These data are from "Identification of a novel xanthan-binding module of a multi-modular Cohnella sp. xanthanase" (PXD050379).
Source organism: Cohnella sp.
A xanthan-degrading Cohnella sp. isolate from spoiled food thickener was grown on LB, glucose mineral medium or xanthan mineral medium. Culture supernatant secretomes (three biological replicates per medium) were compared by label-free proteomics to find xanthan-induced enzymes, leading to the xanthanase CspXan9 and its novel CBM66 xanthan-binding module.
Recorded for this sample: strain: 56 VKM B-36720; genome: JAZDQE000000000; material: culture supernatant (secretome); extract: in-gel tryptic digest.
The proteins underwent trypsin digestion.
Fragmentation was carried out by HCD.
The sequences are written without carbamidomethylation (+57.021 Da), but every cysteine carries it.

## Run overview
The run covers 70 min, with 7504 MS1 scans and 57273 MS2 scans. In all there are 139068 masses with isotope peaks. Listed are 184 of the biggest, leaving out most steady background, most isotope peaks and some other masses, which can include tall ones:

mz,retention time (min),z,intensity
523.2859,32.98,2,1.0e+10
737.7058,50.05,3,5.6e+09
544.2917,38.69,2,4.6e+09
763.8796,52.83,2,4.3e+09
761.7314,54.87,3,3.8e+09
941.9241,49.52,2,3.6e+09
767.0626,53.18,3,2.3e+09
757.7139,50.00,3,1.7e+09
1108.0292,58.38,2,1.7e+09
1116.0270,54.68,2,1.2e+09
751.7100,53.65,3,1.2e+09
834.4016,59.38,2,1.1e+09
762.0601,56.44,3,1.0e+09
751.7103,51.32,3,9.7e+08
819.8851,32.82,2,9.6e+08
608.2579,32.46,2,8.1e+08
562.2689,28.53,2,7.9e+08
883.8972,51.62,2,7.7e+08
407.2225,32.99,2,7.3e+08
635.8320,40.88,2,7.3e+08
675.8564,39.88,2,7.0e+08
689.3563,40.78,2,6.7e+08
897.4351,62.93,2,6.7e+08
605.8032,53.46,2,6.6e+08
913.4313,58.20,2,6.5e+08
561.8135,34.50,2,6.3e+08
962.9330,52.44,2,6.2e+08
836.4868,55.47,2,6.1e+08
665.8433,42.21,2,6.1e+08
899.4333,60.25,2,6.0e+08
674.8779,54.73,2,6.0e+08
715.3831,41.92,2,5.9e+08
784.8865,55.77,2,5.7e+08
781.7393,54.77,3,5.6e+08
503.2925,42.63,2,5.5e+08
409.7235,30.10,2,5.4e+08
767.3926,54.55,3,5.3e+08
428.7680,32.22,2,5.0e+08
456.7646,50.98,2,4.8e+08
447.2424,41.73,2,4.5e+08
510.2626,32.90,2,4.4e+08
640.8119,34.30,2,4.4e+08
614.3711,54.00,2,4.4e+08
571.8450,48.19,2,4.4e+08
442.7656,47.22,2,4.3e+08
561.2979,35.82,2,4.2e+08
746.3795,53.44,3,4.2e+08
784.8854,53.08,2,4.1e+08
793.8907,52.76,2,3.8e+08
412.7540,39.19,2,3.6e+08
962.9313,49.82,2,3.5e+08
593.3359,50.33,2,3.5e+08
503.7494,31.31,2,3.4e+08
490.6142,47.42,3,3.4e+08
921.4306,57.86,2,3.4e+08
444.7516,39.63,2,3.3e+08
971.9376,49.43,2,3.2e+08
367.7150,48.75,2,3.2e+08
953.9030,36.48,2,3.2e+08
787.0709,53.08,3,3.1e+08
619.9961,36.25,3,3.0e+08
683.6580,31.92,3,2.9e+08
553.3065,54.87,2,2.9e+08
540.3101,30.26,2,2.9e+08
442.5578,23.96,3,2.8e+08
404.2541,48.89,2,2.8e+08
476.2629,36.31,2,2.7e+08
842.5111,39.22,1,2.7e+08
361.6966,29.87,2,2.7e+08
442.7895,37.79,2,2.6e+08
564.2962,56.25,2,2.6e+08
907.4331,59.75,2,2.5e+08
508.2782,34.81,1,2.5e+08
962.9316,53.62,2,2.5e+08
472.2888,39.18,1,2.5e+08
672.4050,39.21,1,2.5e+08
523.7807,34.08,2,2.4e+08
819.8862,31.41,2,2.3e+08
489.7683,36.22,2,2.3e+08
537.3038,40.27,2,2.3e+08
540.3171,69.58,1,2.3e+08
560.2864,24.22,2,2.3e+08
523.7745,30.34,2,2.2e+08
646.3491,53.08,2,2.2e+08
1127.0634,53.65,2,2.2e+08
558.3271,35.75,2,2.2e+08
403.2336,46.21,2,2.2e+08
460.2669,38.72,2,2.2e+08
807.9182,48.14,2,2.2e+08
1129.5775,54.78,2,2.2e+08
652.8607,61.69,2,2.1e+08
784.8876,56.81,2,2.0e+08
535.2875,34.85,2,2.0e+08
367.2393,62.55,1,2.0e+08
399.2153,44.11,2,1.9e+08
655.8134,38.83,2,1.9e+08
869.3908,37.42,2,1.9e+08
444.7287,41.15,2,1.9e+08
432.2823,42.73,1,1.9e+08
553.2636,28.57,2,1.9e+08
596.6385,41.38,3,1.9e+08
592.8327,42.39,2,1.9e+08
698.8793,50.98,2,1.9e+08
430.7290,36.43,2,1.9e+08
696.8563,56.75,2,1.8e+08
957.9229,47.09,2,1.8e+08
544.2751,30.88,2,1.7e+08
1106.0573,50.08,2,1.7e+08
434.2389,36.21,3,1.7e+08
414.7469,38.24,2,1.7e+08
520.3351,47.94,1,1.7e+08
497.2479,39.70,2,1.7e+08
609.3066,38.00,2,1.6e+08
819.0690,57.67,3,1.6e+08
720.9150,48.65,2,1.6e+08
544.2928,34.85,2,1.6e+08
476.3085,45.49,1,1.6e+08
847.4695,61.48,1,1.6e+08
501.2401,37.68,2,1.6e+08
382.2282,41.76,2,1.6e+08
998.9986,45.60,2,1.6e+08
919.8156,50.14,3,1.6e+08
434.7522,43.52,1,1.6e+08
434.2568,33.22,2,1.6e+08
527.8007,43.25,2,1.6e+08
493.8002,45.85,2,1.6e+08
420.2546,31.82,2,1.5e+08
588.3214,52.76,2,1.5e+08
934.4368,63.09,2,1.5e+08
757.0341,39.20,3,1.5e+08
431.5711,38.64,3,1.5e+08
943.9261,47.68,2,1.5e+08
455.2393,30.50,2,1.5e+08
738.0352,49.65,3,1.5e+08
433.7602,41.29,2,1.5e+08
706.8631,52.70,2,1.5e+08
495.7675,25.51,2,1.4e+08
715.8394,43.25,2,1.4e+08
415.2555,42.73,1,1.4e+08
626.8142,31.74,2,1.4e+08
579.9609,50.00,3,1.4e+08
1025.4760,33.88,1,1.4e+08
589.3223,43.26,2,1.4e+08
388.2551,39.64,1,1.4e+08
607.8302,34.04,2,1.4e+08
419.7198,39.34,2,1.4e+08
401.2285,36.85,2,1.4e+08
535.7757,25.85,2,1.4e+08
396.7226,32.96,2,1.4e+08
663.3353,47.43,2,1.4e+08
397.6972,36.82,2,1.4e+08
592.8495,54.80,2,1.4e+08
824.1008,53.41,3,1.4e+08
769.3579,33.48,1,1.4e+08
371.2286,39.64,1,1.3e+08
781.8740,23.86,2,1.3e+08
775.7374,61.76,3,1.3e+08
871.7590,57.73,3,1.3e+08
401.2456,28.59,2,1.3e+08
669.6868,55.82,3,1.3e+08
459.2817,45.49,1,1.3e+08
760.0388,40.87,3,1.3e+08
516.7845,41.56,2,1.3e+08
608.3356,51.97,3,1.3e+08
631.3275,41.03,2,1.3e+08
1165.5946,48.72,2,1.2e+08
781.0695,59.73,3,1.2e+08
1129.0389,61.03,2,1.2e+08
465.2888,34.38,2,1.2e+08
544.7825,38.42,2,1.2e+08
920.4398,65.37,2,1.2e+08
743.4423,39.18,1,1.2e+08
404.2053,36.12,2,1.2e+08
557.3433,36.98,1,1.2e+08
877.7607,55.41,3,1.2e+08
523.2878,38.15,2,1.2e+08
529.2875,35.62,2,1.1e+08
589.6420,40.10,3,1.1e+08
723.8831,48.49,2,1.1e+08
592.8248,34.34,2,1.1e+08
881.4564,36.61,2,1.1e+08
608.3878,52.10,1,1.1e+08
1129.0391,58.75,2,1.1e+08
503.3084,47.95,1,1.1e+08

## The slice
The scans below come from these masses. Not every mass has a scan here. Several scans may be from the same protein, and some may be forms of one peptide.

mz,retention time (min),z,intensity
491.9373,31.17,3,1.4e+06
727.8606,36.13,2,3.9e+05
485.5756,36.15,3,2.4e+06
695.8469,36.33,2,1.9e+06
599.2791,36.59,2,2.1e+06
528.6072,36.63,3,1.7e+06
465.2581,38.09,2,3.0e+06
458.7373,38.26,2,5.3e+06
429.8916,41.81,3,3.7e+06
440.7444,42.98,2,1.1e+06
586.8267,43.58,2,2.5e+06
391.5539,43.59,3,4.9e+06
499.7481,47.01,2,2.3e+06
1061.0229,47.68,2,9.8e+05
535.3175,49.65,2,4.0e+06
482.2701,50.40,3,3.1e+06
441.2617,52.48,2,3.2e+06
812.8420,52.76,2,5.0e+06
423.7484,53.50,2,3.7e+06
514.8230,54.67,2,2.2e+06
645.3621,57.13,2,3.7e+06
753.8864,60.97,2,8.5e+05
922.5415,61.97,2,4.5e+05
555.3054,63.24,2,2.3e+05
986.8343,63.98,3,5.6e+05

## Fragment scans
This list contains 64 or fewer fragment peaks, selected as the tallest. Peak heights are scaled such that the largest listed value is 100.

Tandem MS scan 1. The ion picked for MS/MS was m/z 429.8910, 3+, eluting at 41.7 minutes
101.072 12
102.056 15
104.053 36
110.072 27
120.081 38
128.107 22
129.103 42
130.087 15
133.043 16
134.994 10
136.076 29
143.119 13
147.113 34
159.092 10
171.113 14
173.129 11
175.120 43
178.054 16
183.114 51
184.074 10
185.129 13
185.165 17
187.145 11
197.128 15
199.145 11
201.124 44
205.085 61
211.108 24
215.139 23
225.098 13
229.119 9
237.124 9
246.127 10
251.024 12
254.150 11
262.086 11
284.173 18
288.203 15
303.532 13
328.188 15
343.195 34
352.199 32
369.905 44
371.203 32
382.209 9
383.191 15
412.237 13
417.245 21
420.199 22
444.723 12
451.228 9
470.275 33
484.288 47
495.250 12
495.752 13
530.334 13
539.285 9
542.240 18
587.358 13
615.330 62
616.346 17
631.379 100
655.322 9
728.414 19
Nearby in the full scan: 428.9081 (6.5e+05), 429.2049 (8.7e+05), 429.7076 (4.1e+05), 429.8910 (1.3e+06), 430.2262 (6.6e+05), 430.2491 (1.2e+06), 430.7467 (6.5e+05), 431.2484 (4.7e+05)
Annotation: 147.11: y(1) +K; 284.17: y(2) +H; 371.20: y(3) +S; 484.29: y(4) +I; 615.33: y(5) +M; 728.41: y(6) +I; 444.72: y(7)^2+ +C; 495.25: y(8)^2+ +T; 129.10: y(1)-H2O; 130.09: y(1)-NH3; 382.21: b(4)-H2O; 383.19: b(4)-NH3; 542.24: b(5)-H2O; 655.32: b(6)-H2O; 101.07: a(1); 104.05: imm. M; 110.07: imm. H; 133.04: imm. C(cam); 495.75: y(8)^2+ isotope
Putative IDs:
  QGITCIMISHK | 99%

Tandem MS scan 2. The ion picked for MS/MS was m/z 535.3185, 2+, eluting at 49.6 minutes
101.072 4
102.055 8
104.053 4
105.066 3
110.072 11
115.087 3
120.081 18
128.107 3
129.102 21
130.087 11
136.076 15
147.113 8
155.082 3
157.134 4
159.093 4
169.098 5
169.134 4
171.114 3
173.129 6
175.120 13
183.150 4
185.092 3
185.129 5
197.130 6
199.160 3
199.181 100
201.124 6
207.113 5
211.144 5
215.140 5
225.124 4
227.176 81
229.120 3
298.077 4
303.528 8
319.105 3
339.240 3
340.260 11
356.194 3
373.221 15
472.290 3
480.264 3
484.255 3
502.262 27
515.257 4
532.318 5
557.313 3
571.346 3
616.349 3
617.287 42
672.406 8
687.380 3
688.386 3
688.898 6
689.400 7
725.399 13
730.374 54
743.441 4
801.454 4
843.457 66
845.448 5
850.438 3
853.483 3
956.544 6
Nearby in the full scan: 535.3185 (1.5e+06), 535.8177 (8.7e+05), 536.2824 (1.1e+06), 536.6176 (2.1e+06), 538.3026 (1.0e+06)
Annotation: 175.12: y(1) +R; 373.22: y(3) +PT; 502.26: y(4) +E; 617.29: y(5) +D; 730.37: y(6) +L; 843.46: y(7) +I; 956.54: y(8) +L; 227.18: b(2) +LL; 340.26: b(3) +I; 356.19: y(3)-NH3; 484.26: y(4)-H2O; 199.18: a(2); 201.12: int LD-CO; 229.12: int LD; 102.06: imm. E
Putative IDs:
  LLILDEPTR | 98%

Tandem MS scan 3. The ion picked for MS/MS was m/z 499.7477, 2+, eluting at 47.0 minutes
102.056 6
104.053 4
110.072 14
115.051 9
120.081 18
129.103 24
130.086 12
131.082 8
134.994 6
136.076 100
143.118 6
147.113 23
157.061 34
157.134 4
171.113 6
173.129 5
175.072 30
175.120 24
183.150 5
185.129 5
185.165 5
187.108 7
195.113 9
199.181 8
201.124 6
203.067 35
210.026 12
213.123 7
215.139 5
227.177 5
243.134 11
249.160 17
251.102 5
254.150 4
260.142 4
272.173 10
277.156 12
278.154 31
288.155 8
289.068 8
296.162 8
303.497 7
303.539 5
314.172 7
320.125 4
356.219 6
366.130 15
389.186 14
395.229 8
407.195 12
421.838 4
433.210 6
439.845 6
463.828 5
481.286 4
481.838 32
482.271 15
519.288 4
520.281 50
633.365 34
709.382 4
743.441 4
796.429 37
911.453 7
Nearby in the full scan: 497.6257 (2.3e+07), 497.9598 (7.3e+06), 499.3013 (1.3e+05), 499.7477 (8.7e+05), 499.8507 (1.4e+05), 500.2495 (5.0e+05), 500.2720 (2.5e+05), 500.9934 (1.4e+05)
Annotation: 147.11: y(1) +K; 278.15: y(2) +M; 407.20: y(3) +E; 520.28: y(4) +L; 633.37: y(5) +I; 796.43: y(6) +Y; 911.45: y(7) +D; 203.07: b(2) +SD; 366.13: b(3) +Y; 129.10: y(1)-H2O; 130.09: y(1)-NH3; 260.14: y(2)-H2O; 389.19: y(3)-H2O; 175.07: a(2); 199.18: int IL-CO; 215.14: int LE-CO; 227.18: int IL; 243.13: int LE; 249.16: int YI-CO; 277.16: int YI; 356.22: int ILE; 102.06: imm. E; 104.05: imm. M; 136.08: imm. Y
Putative IDs:
  SDYILEMK | 99%

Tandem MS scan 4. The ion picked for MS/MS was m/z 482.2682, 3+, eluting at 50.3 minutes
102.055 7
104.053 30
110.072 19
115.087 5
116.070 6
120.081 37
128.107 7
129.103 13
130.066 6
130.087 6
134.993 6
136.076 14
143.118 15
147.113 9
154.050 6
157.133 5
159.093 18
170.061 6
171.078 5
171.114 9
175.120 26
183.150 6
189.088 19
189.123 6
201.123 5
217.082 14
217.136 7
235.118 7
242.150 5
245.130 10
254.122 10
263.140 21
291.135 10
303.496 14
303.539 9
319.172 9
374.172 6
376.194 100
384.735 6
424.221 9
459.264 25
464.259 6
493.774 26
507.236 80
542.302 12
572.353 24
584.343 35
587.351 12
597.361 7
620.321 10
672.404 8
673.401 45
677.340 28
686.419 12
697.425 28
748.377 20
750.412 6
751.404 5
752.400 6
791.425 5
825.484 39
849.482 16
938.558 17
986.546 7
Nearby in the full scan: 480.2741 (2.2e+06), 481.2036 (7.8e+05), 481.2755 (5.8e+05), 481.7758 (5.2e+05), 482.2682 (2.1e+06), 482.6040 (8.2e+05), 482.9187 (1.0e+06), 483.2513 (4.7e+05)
Annotation: 175.12: y(1) +R; 319.17: y(3) +SG; 376.19: y(4) +G; 507.24: y(5) +M; 254.12: y(5)^2+; 620.32: y(6) +L; 677.34: y(7) +G; 748.38: y(8) +A; 584.34: b(6); 697.43: b(7) +I; 384.74: b(8)^2+ +A; 825.48: b(9) +G; 938.56: b(10) +L; 143.12: int GI-CO; 171.11: int GI; 242.15: int GIA; 102.06: imm. E; 104.05: imm. M
Putative IDs:
  KGEIVGIAGLMGSGR | 90%

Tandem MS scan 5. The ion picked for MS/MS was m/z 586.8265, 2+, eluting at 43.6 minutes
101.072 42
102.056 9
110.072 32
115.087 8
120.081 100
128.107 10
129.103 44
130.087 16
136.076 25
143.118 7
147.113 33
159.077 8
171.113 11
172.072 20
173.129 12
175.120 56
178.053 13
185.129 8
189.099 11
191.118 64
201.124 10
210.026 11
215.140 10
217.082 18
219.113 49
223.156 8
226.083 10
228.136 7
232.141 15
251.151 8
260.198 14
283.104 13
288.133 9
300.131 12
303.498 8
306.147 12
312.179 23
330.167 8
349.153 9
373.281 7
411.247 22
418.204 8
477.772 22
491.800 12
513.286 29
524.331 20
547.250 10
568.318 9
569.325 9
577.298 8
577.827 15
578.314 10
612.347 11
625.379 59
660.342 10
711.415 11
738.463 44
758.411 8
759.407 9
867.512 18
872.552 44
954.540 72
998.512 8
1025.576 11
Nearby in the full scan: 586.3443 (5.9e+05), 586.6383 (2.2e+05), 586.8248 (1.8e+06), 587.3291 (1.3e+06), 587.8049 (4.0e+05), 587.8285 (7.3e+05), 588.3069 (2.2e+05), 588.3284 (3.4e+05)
Annotation: 175.12: y(1) +R; 312.18: y(2) +H; 411.25: y(3) +V; 524.33: y(4) +L; 625.38: y(5) +T; 738.46: y(6) +L; 867.51: y(7) +E; 954.54: y(8) +S; 477.77: y(8)^2+; 1025.58: y(9) +A; 513.29: y(9)^2+; 219.11: b(2) +FA; 306.15: b(3) +S; 288.13: b(3)-H2O; 191.12: a(2); 577.83: precursor-H2O^2+; 578.31: precursor-NH3^2+; 159.08: int AS; 215.14: int LT; 217.08: int SE; 330.17: int SEL; 102.06: imm. E; 110.07: imm. H; 120.08: imm. F
Putative IDs:
  FASELTLVHR | 99%

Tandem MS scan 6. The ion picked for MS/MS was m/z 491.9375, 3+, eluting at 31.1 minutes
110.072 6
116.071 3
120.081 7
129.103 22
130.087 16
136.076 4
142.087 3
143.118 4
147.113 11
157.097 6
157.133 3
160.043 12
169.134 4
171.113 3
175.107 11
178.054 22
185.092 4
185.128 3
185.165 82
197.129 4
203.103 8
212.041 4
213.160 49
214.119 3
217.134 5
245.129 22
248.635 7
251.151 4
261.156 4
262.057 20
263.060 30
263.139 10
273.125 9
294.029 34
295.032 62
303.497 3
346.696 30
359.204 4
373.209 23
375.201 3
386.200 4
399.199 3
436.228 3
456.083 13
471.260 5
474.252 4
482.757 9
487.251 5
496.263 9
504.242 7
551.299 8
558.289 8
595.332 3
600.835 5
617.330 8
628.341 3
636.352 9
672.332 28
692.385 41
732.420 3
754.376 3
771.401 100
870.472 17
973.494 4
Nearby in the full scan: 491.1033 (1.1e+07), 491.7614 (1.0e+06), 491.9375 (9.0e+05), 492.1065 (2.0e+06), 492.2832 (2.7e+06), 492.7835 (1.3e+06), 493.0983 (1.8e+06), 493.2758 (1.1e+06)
Annotation: 147.11: y(1) +K; 261.16: y(2) +N; 375.20: y(3) +N; 504.24: y(4) +E; 617.33: y(5) +I; 973.49: y(8) +DQL; 487.25: y(8)^2+; 551.30: y(9)^2+ +K; 600.84: y(10)^2+ +V; 636.35: y(11)^2+ +A; 203.10: b(2) +TT; 373.21: b(4) +AV; 129.10: y(1)-H2O; 130.09: y(1)-NH3; 185.09: b(2)-H2O; 175.11: a(2)
Putative IDs:
  TTAVKDQLIENNK | 90%

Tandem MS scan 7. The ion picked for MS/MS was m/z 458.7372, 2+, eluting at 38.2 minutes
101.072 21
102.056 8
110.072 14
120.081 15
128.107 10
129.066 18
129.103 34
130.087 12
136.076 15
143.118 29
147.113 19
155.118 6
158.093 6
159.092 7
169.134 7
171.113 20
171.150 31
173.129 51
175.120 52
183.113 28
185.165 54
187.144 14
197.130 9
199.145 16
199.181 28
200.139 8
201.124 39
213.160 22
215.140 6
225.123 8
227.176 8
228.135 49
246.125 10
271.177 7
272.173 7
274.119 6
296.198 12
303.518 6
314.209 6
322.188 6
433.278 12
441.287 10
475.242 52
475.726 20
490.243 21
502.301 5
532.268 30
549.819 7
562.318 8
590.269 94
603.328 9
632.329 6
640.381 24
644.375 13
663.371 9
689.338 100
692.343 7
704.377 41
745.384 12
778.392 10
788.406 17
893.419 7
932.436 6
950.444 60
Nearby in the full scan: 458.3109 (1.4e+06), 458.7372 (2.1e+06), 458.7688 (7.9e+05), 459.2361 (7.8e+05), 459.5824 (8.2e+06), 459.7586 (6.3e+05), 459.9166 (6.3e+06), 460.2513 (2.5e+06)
Annotation: 175.12: y(1) +R; 475.24: y(3) +WN; 590.27: y(4) +D; 689.34: y(5) +V; 788.41: y(6) +V; 129.07: b(2) +GA; 228.14: b(3) +V; 158.09: y(1)-NH3; 101.07: a(2); 200.14: a(3); 159.09: imm. W
Putative IDs:
  GAVVDWNR | 85%
  something else | 15%
Probably mixed in: LSIIGDDTETGKK/3 at m/z 459.58, with 147.11: y(1); 201.12: b(2); 314.21: b(3); 433.28: y(4); 562.32: y(5); 663.37: y(6); 778.39: y(7); 893.42: y(8); 950.44: y(9)

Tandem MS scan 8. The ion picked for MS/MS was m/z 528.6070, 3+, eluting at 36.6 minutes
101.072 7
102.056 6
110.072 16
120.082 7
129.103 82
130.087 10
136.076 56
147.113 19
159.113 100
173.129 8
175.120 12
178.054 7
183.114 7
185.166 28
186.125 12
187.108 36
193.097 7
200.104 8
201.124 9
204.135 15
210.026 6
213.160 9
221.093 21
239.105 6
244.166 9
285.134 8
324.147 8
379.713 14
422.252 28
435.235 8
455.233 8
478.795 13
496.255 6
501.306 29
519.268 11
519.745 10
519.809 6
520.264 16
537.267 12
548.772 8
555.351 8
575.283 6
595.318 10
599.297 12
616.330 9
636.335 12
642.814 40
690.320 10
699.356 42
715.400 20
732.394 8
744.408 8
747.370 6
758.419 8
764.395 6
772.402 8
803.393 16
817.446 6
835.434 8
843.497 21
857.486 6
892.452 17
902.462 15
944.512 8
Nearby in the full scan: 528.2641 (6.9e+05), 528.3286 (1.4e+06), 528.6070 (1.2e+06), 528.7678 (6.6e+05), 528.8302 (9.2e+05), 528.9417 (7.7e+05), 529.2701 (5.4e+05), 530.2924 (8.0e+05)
Annotation: 147.11: y(1) +K; 575.28: y(5); 803.39: y(7) +LD; 902.46: y(8) +V; 520.26: y(9)^2+ +H; 548.77: y(10)^2+ +G; 599.30: y(11)^2+ +T; 642.81: y(12)^2+ +S; 699.36: y(13)^2+ +I; 187.11: b(2) +SV; 129.10: y(1)-H2O; 130.09: y(1)-NH3; 159.11: a(2); 101.07: imm. Q; 102.06: imm. E; 110.07: imm. H
Putative IDs:
  SVISTGHVLDENGQK | 98%
Probably mixed in: VLKVDPSIGK/2 at m/z 528.33, with 204.14: y(2); 213.16: b(2); 501.31: y(5); 555.35: b(5); 616.33: y(6); 715.40: y(7); 843.50: y(8)

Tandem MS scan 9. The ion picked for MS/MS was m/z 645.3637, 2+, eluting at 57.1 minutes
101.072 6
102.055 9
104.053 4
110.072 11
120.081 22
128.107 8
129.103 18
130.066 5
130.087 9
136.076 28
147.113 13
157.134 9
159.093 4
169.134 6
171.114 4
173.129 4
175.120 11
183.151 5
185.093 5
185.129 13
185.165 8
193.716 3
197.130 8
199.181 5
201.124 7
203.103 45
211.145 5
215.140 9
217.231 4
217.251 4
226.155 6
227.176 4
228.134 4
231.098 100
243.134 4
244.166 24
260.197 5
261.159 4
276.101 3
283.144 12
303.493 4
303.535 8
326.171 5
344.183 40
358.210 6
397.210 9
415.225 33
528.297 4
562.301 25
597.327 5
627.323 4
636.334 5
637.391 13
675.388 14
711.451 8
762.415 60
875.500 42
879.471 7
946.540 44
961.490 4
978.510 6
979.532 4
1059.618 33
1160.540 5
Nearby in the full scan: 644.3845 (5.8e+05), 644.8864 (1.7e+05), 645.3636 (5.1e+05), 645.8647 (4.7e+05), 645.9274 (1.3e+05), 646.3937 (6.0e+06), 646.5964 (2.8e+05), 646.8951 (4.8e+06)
Annotation: 147.11: y(1) +K; 244.17: y(2) +P; 358.21: y(3) +N; 562.30: y(5) +FG; 675.39: y(6) +I; 762.42: y(7) +S; 946.54: y(9) +AL; 1059.62: y(10) +L; 231.10: b(2) +TE; 344.18: b(3) +L; 415.23: b(4) +A; 528.30: b(5) +L; 875.50: b(8) +SIF; 129.10: y(1)-H2O; 130.09: y(1)-NH3; 226.16: y(2)-H2O; 326.17: b(3)-H2O; 397.21: b(4)-H2O; 597.33: b(6)-H2O; 203.10: a(2); 157.13: int LA-CO; 173.13: int LS-CO; 185.13: int LA; 201.12: int LS; 215.14: int EL-CO; 243.13: int EL; 261.16: int IF; 102.06: imm. E; 120.08: imm. F
Putative IDs:
  TELALSIFGNPK | 99%

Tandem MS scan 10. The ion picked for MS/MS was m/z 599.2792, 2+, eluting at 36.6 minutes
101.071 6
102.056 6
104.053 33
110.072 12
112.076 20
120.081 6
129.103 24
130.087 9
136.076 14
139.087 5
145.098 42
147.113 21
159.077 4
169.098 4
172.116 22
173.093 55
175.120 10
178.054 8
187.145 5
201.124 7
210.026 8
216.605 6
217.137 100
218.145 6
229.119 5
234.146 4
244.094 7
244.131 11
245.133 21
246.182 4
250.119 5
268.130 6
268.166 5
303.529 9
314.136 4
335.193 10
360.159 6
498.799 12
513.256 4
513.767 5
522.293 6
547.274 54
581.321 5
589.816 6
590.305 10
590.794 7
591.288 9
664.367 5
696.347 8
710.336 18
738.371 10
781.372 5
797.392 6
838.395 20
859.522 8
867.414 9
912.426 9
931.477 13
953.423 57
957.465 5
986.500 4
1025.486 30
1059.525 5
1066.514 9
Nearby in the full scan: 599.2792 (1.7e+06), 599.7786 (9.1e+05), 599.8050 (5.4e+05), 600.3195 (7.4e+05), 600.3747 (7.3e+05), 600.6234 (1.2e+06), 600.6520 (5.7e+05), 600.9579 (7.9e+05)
Annotation: 147.11: y(1) +K; 234.15: y(2) +S; 335.19: y(3) +T; 547.27: y(5) +PD; 710.34: y(6) +Y; 781.37: y(7) +A; 838.40: y(8) +G; 953.42: y(9) +D; 1066.51: y(10) +L; 245.13: b(2) +ML; 360.16: b(3) +D; 129.10: y(1)-H2O; 130.09: y(1)-NH3; 217.14: a(2); 201.12: int LD-CO; 229.12: int LD; 244.09: int DGA; 314.14: int PDT; 104.05: imm. M; 136.08: imm. Y
Putative IDs:
  MLDGAYPDTSK | 99%

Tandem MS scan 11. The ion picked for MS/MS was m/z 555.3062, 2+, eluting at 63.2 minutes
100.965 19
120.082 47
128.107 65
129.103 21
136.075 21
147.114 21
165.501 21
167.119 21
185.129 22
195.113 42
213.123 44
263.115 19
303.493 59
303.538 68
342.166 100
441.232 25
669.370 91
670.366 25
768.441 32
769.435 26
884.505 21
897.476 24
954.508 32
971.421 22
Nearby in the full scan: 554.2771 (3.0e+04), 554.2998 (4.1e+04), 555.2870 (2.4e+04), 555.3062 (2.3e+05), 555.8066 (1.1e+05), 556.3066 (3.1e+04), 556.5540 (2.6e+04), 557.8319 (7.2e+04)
Annotation: 669.37: y(5); 768.44: y(6) +V; 897.48: y(7) +E; 954.51: y(8) +G; 213.12: b(2) +[Acetyl]-LG; 342.17: b(3) +E; 441.23: b(4) +V; 195.11: b(2)-H2O; 128.11: a(1); 185.13: a(2); 120.08: imm. F
Putative IDs:
  [Acetyl]-LGEVLFFSR | 90%

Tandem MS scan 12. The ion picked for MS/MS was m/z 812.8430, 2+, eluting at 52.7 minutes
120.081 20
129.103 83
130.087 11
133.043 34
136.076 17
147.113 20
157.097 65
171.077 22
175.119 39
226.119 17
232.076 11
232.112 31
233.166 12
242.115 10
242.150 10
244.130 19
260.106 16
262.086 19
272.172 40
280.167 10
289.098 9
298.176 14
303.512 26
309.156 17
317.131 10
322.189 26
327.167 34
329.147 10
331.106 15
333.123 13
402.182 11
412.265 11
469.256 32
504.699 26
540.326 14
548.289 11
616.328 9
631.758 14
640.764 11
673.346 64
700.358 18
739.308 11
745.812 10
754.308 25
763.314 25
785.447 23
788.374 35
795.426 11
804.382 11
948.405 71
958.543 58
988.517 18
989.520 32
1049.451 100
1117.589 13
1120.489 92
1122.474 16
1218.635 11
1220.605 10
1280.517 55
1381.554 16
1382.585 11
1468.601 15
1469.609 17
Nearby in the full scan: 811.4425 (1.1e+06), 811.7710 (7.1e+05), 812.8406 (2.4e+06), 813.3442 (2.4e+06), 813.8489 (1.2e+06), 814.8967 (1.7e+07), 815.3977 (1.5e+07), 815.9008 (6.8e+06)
Annotation: 175.12: y(1) +R; 322.19: y(2) +F; 469.26: y(3) +F; 616.33: y(4) +F; 673.35: y(5) +G; 788.37: y(6) +D; 948.41: y(7) +C; 1049.45: y(8) +T; 1120.49: y(9) +A; 1280.52: y(10) +C; 640.76: y(10)^2+; 1468.60: y(12) +ST; 157.10: b(2) +GV; 244.13: b(3) +S; 631.76: y(10)-H2O^2+; 226.12: b(3)-H2O; 327.17: b(4)-H2O; 129.10: a(2); 232.08: int CA; 262.09: int TC; 333.12: int TCA; 120.08: imm. F; 133.04: imm. C(cam); 1469.61: y(12) isotope
Putative IDs:
  GVSTCATCDGFFFR | 90%

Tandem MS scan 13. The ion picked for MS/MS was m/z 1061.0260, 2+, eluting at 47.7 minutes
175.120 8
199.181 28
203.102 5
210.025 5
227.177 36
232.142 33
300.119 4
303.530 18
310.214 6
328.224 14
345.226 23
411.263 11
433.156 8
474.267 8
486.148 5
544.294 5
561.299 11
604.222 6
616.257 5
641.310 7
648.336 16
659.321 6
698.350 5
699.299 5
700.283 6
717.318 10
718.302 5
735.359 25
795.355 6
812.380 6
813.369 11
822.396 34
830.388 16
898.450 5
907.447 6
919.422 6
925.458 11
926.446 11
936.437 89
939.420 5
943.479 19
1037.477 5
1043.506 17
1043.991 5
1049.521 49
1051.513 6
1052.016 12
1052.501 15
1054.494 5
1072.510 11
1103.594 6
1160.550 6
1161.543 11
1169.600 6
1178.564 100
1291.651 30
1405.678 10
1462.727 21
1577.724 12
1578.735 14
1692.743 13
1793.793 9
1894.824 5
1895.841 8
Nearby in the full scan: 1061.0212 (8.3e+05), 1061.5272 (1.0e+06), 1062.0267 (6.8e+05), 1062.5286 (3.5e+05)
Annotation: 175.12: y(1) +R; 232.14: y(2) +G; 345.23: y(3) +L; 474.27: y(4) +E; 561.30: y(5) +S; 648.34: y(6) +S; 735.36: y(7) +S; 822.40: y(8) +S; 936.44: y(9) +N; 1049.52: y(10) +I; 1178.56: y(11) +E; 1291.65: y(12) +I; 1405.68: y(13) +N; 1462.73: y(14) +G; 1577.72: y(15) +D; 1692.74: y(16) +D; 1793.79: y(17) +T; 227.18: b(2) +LL; 328.22: b(3) +T; 544.29: b(5) +TD; 659.32: b(6) +D; 830.39: b(8) +GN; 943.48: b(9) +I; 1072.51: b(10) +E; 919.42: y(9)-NH3; 1160.55: y(11)-H2O; 1161.54: y(11)-NH3; 939.42: y(18)-NH3^2+; 310.21: b(3)-H2O; 411.26: b(4)-H2O; 641.31: b(6)-H2O; 812.38: b(8)-H2O; 813.37: b(8)-NH3; 925.46: b(9)-H2O; 926.45: b(9)-NH3; 1054.49: b(10)-H2O; 199.18: a(2); 1052.02: precursor-H2O^2+; 1052.50: precursor-NH3^2+; 203.10: int TT; 433.16: int TTDD; 1578.74: y(15) isotope
Putative IDs:
  LLTTDDGNIEINSSSSELGR | 99%

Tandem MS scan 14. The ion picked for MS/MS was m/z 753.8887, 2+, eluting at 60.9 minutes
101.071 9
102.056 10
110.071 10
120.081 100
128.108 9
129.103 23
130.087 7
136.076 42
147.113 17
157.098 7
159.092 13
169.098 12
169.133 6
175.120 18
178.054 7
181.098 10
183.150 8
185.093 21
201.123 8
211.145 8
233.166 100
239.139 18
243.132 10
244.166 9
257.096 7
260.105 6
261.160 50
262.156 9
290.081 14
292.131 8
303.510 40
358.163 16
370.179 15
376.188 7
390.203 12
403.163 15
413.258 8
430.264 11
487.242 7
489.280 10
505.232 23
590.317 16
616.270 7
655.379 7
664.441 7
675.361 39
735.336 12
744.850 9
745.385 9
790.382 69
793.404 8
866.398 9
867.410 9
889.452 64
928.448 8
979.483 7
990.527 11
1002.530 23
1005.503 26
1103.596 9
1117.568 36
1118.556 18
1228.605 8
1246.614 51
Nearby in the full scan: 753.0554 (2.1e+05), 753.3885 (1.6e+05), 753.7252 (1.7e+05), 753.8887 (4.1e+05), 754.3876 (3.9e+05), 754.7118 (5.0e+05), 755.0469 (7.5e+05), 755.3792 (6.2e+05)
Annotation: 175.12: y(1) +R; 262.16: y(2) +S; 489.28: y(4) +NI; 675.36: y(5) +W; 790.38: y(6) +D; 889.45: y(7) +V; 1002.53: y(8) +L; 1117.57: y(9) +D; 1246.61: y(10) +E; 261.16: b(2) +FL; 390.20: b(3) +E; 505.23: b(4) +D; 1228.61: b(10)-NH3; 233.17: a(2); 201.12: int IS; 358.16: int LED; 102.06: imm. E; 120.08: imm. F; 159.09: imm. W
Putative IDs:
  FLEDLVDWNISR | 99%

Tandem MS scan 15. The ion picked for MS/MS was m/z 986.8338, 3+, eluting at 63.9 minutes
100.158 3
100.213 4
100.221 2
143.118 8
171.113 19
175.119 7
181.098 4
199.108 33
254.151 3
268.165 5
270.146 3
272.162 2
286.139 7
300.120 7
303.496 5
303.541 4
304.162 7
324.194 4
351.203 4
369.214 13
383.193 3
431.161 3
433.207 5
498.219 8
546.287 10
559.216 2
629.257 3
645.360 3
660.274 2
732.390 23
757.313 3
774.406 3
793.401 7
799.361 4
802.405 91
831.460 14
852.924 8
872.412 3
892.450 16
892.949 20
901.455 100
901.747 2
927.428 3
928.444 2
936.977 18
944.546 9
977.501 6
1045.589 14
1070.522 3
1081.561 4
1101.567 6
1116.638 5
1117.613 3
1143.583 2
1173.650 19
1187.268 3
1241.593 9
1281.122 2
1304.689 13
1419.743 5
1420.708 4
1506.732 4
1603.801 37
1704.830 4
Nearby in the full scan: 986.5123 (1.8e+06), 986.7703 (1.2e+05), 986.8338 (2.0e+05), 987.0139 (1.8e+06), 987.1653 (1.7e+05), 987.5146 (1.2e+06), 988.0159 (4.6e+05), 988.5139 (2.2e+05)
Annotation: 175.12: y(1) +R; 901.46: y(7); 1241.59: y(10) +PNE; 171.11: b(2) +GI; 286.14: b(3) +D; 1603.80: b(14); 143.12: a(2)
Putative IDs:
  GIDIDELPYVINFNLPNEPETYVHR selected as M+1 | 55%
  something else | 45%

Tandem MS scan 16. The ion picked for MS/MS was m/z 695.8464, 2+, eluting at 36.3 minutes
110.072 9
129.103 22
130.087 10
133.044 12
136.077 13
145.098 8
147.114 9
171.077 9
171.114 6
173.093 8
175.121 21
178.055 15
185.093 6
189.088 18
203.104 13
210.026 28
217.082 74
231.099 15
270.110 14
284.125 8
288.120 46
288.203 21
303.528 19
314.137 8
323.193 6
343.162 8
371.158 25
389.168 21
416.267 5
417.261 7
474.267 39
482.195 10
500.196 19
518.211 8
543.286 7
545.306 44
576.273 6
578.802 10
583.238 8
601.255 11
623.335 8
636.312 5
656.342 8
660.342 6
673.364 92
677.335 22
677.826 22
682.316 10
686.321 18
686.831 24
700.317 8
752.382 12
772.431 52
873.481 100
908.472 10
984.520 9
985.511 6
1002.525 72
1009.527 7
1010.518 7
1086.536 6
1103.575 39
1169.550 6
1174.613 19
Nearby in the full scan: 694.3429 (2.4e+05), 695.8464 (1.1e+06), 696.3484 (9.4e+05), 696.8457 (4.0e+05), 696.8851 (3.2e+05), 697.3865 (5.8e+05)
Annotation: 175.12: y(1) +R; 288.20: y(2) +L; 474.27: y(4) +GE; 545.31: y(5) +A; 673.36: y(6) +Q; 772.43: y(7) +V; 873.48: y(8) +T; 1002.53: y(9) +E; 1103.58: y(10) +T; 1174.61: y(11) +A; 217.08: b(2) +TD; 288.12: b(3) +A; 389.17: b(4) +T; 518.21: b(5) +E; 656.34: y(6)-NH3; 984.52: y(9)-H2O; 1086.54: y(10)-NH3; 543.29: y(10)-H2O^2+; 578.80: y(11)-H2O^2+; 636.31: y(12)-H2O^2+; 270.11: b(3)-H2O; 371.16: b(4)-H2O; 500.20: b(5)-H2O; 700.32: b(7)-H2O; 189.09: a(2); 145.10: int AT-CO; 173.09: int AT; 203.10: int TE-CO; 231.10: int TE
Putative IDs:
  TDATETVQAGELR | 99%

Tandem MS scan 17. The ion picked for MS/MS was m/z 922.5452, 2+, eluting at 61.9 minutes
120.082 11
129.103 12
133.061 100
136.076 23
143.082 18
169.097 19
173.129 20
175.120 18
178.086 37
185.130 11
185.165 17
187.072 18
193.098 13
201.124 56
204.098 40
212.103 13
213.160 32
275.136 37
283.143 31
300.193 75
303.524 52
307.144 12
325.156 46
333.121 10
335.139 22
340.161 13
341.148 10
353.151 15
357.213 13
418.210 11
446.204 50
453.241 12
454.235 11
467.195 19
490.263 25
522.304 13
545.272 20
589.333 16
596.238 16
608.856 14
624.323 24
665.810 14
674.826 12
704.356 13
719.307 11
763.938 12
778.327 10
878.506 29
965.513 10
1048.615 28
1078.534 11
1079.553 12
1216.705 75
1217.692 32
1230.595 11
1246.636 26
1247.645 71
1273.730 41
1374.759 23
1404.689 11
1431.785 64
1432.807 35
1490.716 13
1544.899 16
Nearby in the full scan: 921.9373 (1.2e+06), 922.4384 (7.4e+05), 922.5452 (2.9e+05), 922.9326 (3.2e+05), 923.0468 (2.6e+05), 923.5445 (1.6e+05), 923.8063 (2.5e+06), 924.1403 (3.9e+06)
Annotation: 175.12: y(1) +R; 522.30: y(4) +YLA; 878.51: y(8); 1048.62: y(10) +GL; 1216.71: y(12) +PA; 608.86: y(12)^2+; 1273.73: y(13) +G; 1374.76: y(14) +T; 1431.79: y(15) +G; 1544.90: y(16) +I; 201.12: b(2) +SI; 300.19: b(3) +V; 763.94: y(16)-H2O^2+; 173.13: a(2); 357.21: int LTAA; 136.08: imm. Y
Putative IDs:
  SIVIGTGPAGLTAAIYLAR | 90%

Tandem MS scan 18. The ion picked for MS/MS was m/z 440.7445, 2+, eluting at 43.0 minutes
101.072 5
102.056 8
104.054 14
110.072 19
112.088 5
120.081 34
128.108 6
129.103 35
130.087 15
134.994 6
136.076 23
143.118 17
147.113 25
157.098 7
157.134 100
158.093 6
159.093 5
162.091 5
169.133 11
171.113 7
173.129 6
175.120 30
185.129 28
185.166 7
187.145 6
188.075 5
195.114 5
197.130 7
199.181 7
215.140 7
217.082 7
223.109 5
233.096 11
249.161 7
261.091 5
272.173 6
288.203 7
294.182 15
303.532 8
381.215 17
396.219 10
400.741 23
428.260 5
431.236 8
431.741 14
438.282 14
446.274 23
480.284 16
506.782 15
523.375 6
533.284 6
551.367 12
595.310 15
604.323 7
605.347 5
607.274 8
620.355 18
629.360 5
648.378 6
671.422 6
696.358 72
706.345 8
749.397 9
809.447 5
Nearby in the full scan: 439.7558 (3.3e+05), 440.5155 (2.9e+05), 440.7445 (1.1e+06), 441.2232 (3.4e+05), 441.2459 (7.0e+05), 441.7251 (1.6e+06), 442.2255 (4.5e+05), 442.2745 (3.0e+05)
Annotation: 147.11: y(1) +K; 294.18: y(2) +F; 381.22: y(3) +S; 480.28: y(4) +V; 595.31: y(5) +D; 696.36: y(6) +T; 809.45: y(7) +L; 185.13: b(2) +AL; 129.10: y(1)-H2O; 130.09: y(1)-NH3; 396.22: y(7)-H2O^2+; 157.13: a(2); 431.74: precursor-H2O^2+; 187.15: int LT-CO; 197.13: int LT-H2O; 215.14: int LT; 217.08: int TD; 120.08: imm. F
Putative IDs:
  ALTDVSFK | 98%

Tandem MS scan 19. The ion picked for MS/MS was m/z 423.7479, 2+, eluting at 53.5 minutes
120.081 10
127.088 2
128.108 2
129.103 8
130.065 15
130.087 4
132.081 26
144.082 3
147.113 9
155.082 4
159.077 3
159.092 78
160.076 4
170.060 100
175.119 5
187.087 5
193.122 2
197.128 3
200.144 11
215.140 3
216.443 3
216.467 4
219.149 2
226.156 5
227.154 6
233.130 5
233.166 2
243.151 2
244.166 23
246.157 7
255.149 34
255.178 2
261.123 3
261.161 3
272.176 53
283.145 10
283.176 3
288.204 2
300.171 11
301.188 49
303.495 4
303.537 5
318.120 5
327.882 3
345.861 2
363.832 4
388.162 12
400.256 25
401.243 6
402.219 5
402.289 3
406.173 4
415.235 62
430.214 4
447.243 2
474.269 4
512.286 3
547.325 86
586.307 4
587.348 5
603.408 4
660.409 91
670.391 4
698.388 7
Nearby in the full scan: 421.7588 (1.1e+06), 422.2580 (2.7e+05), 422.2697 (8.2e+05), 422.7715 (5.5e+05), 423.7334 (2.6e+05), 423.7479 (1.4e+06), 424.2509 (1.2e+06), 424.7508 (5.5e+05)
Annotation: 147.11: y(1) +K; 244.17: y(2) +P; 301.19: y(3) +G; 400.26: y(4) +V; 547.33: y(5) +F; 660.41: y(6) +L; 300.17: b(2) +WL; 447.24: b(3) +F; 129.10: y(1)-H2O; 130.09: y(1)-NH3; 226.16: y(2)-H2O; 283.18: y(3)-H2O; 272.18: a(2); 415.24: precursor-NH3^2+; 127.09: int GP-CO; 155.08: int GP; 233.17: int LF-CO; 261.16: int LF; 120.08: imm. F; 159.09: imm. W
Putative IDs:
  WLFVGPK | 99%

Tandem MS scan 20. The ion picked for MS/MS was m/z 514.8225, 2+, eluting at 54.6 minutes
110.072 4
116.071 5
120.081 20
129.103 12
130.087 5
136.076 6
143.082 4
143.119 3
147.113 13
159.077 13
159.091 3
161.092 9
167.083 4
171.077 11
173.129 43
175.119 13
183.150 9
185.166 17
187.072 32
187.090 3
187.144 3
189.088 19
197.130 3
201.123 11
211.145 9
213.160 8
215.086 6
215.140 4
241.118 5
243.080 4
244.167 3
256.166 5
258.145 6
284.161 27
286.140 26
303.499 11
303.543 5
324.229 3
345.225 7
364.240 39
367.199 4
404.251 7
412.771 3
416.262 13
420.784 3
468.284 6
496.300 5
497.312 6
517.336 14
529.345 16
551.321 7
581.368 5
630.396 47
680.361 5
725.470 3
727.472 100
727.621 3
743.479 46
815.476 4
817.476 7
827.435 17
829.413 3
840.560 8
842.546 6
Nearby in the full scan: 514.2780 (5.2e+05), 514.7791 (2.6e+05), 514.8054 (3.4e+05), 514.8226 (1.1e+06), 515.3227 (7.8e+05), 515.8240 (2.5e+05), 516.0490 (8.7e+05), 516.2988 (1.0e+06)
Annotation: 147.11: y(1) +K; 404.25: y(4) +SGI; 517.34: y(5) +L; 727.47: y(7) +PI; 364.24: y(7)^2+; 840.56: y(8) +I; 420.78: y(8)^2+; 189.09: b(2) +ST; 129.10: y(1)-H2O; 130.09: y(1)-NH3; 171.08: b(2)-H2O; 284.16: b(3)-H2O; 161.09: a(2); 258.15: int LSG; 324.23: int IPI; 468.28: int PILSG; 581.37: int PILSGI
Putative IDs:
  STIPILSGIK | 99%

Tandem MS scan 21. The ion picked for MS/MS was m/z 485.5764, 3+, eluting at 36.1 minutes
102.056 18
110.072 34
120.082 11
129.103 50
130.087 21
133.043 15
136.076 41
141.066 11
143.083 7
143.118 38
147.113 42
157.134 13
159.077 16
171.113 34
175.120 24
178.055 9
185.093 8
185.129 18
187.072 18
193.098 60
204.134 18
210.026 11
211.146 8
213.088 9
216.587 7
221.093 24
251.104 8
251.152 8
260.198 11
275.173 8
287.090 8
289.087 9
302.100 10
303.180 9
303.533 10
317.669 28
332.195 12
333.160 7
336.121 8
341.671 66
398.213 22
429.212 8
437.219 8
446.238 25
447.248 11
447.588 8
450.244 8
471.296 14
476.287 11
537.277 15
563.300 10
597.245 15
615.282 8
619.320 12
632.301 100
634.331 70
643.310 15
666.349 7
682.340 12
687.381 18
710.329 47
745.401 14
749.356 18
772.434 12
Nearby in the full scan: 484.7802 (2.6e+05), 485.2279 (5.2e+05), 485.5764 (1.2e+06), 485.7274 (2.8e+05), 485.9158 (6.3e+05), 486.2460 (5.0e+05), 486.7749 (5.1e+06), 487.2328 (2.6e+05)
Annotation: 147.11: y(1) +K; 204.13: y(2) +G; 275.17: y(3) +A; 332.20: y(4) +G; 446.24: y(5) +N; 632.30: y(7) +GE; 187.07: b(2) +GE; 437.22: b(4) +IH; 597.25: b(5) +C; 710.33: b(6) +L; 129.10: y(1)-H2O; 130.09: y(1)-NH3; 429.21: y(5)-NH3; 615.28: y(7)-NH3; 159.08: a(2); 682.34: a(6); 102.06: imm. E; 110.07: imm. H; 133.04: imm. C(cam)
Putative IDs:
  GEIHCLIGENGAGK | 99%

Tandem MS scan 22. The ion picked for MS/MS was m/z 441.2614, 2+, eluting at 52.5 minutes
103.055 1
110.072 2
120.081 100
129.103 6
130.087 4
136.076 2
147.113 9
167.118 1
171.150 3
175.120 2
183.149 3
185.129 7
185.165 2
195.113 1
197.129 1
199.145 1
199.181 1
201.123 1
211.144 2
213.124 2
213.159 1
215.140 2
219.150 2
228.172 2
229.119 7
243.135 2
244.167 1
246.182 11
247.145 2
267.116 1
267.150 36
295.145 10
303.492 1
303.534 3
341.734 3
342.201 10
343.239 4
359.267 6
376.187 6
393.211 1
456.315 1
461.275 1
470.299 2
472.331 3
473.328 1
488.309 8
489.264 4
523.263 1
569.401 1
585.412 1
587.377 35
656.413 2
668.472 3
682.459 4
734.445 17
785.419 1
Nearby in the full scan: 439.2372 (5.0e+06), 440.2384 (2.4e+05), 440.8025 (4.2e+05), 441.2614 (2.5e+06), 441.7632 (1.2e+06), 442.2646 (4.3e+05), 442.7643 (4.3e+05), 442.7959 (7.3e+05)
Annotation: 147.11: y(1) +K; 246.18: y(2) +V; 359.27: y(3) +I; 488.31: y(4) +E; 587.38: y(5) +V; 734.45: y(6) +F; 295.15: b(2) +FF; 129.10: y(1)-H2O; 130.09: y(1)-NH3; 228.17: y(2)-H2O; 470.30: y(4)-H2O; 267.15: a(2); 185.17: int IV-CO; 201.12: int VE-CO; 213.16: int IV; 215.14: int EI-CO; 219.15: int FV-CO; 229.12: int VE; 243.14: int EI; 247.15: int FV; 342.20: int VEI; 376.19: int FVE; 120.08: imm. F
Putative IDs:
  FFVEIVK | 99%

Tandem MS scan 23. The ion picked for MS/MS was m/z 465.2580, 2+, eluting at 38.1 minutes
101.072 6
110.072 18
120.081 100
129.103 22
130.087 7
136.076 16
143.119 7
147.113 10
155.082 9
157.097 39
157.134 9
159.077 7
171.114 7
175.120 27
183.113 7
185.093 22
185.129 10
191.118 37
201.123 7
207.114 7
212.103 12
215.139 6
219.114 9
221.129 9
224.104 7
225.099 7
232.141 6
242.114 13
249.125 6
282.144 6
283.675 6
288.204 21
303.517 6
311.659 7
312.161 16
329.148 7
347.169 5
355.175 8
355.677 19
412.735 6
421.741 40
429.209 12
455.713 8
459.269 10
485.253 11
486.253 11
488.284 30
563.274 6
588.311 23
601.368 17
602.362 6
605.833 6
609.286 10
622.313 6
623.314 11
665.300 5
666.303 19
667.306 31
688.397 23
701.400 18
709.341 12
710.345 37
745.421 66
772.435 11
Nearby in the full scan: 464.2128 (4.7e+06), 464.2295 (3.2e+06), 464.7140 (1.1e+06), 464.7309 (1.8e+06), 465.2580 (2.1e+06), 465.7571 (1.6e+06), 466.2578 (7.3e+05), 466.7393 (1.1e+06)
Annotation: 175.12: y(1) +R; 288.20: y(2) +L; 488.28: y(4) +AE; 601.37: y(5) +I; 688.40: y(6) +S; 745.42: y(7) +G; 421.74: y(8)^2+ +P; 185.09: b(2) +SP; 242.11: b(3) +G; 329.15: b(4) +S; 412.74: y(8)-H2O^2+; 224.10: b(3)-H2O; 157.10: a(2)
Putative IDs:
  SPGSIAELR | 99%

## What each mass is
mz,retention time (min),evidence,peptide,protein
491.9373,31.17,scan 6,TTAVKDQLIENNK,a variant or close relative of ileS
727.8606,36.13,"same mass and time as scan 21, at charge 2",GEIHCLIGENGAGK,gguA
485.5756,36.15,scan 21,GEIHCLIGENGAGK,gguA
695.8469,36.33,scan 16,TDATETVQAGELR,ileS
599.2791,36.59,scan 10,MLDGAYPDTSK,dnaN
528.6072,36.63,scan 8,SVISTGHVLDENGQK,ileS
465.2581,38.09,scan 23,SPGSIAELR,ileS
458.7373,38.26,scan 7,GAVVDWNR,gguA
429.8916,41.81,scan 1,QGITCIMISHK,gguA
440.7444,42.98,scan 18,ALTDVSFK,gguA
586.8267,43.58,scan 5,FASELTLVHR,trxB
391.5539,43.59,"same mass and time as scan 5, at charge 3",FASELTLVHR,trxB
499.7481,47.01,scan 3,SDYILEMK,gguA
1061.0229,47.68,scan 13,LLTTDDGNIEINSSSSELGR,dnaN
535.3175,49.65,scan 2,LLILDEPTR,gguA
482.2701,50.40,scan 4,KGEIVGIAGLMGSGR,gguA
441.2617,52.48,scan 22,FFVEIVK,dnaN
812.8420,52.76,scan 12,GVSTCATCDGFFFR,trxB
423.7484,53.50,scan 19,WLFVGPK,gguA
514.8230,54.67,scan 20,STIPILSGIK,dnaN
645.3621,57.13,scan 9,TELALSIFGNPK,gguA
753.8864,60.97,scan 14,FLEDLVDWNISR,ileS
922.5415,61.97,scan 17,SIVIGTGPAGLTAAIYLAR,trxB
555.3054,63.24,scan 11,[Acetyl]-LGEVLFFSR,dnaN
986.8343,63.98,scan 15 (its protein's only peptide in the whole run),GIDIDELPYVINFNLPNEPETYVHR selected as M+1 (uncertain),"DEAD/DEAH box helicase (A0ABT6TLQ1), if the peptide is right (rests on one peptide)"

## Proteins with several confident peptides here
- Scans 1, 2, 3, 4, 7, 9, 18, 19 and 21: 9 peptides of Sugar ABC transporter ATP-binding protein (gguA, A0ABT6TLF2, Cohnella hashimotonis). These scans cover residues 2-9, 20-27, 31-44, 112-119, 192-202, 289-315 and 422-437 of its 506 residues.
- Scans 5, 12 and 17: 3 peptides of Thioredoxin reductase (trxB, A0ABT6TRF1, Cohnella hashimotonis). These scans cover residues 4-22, 128-141 and 164-173 of its 316 residues.
- Scans 6, 8, 14, 16 and 23: 5 peptides of Isoleucine--tRNA ligase (ileS, A0ABT6TJS1, Cohnella hashimotonis) or of its close relatives.
- Scans 10, 11, 13, 20 and 22: 5 peptides of Beta sliding clamp (dnaN, A0ABT6TRW8, Cohnella hashimotonis). These scans cover residues 25-34, 81-87, 236-255 and 293-312 of its 380 residues.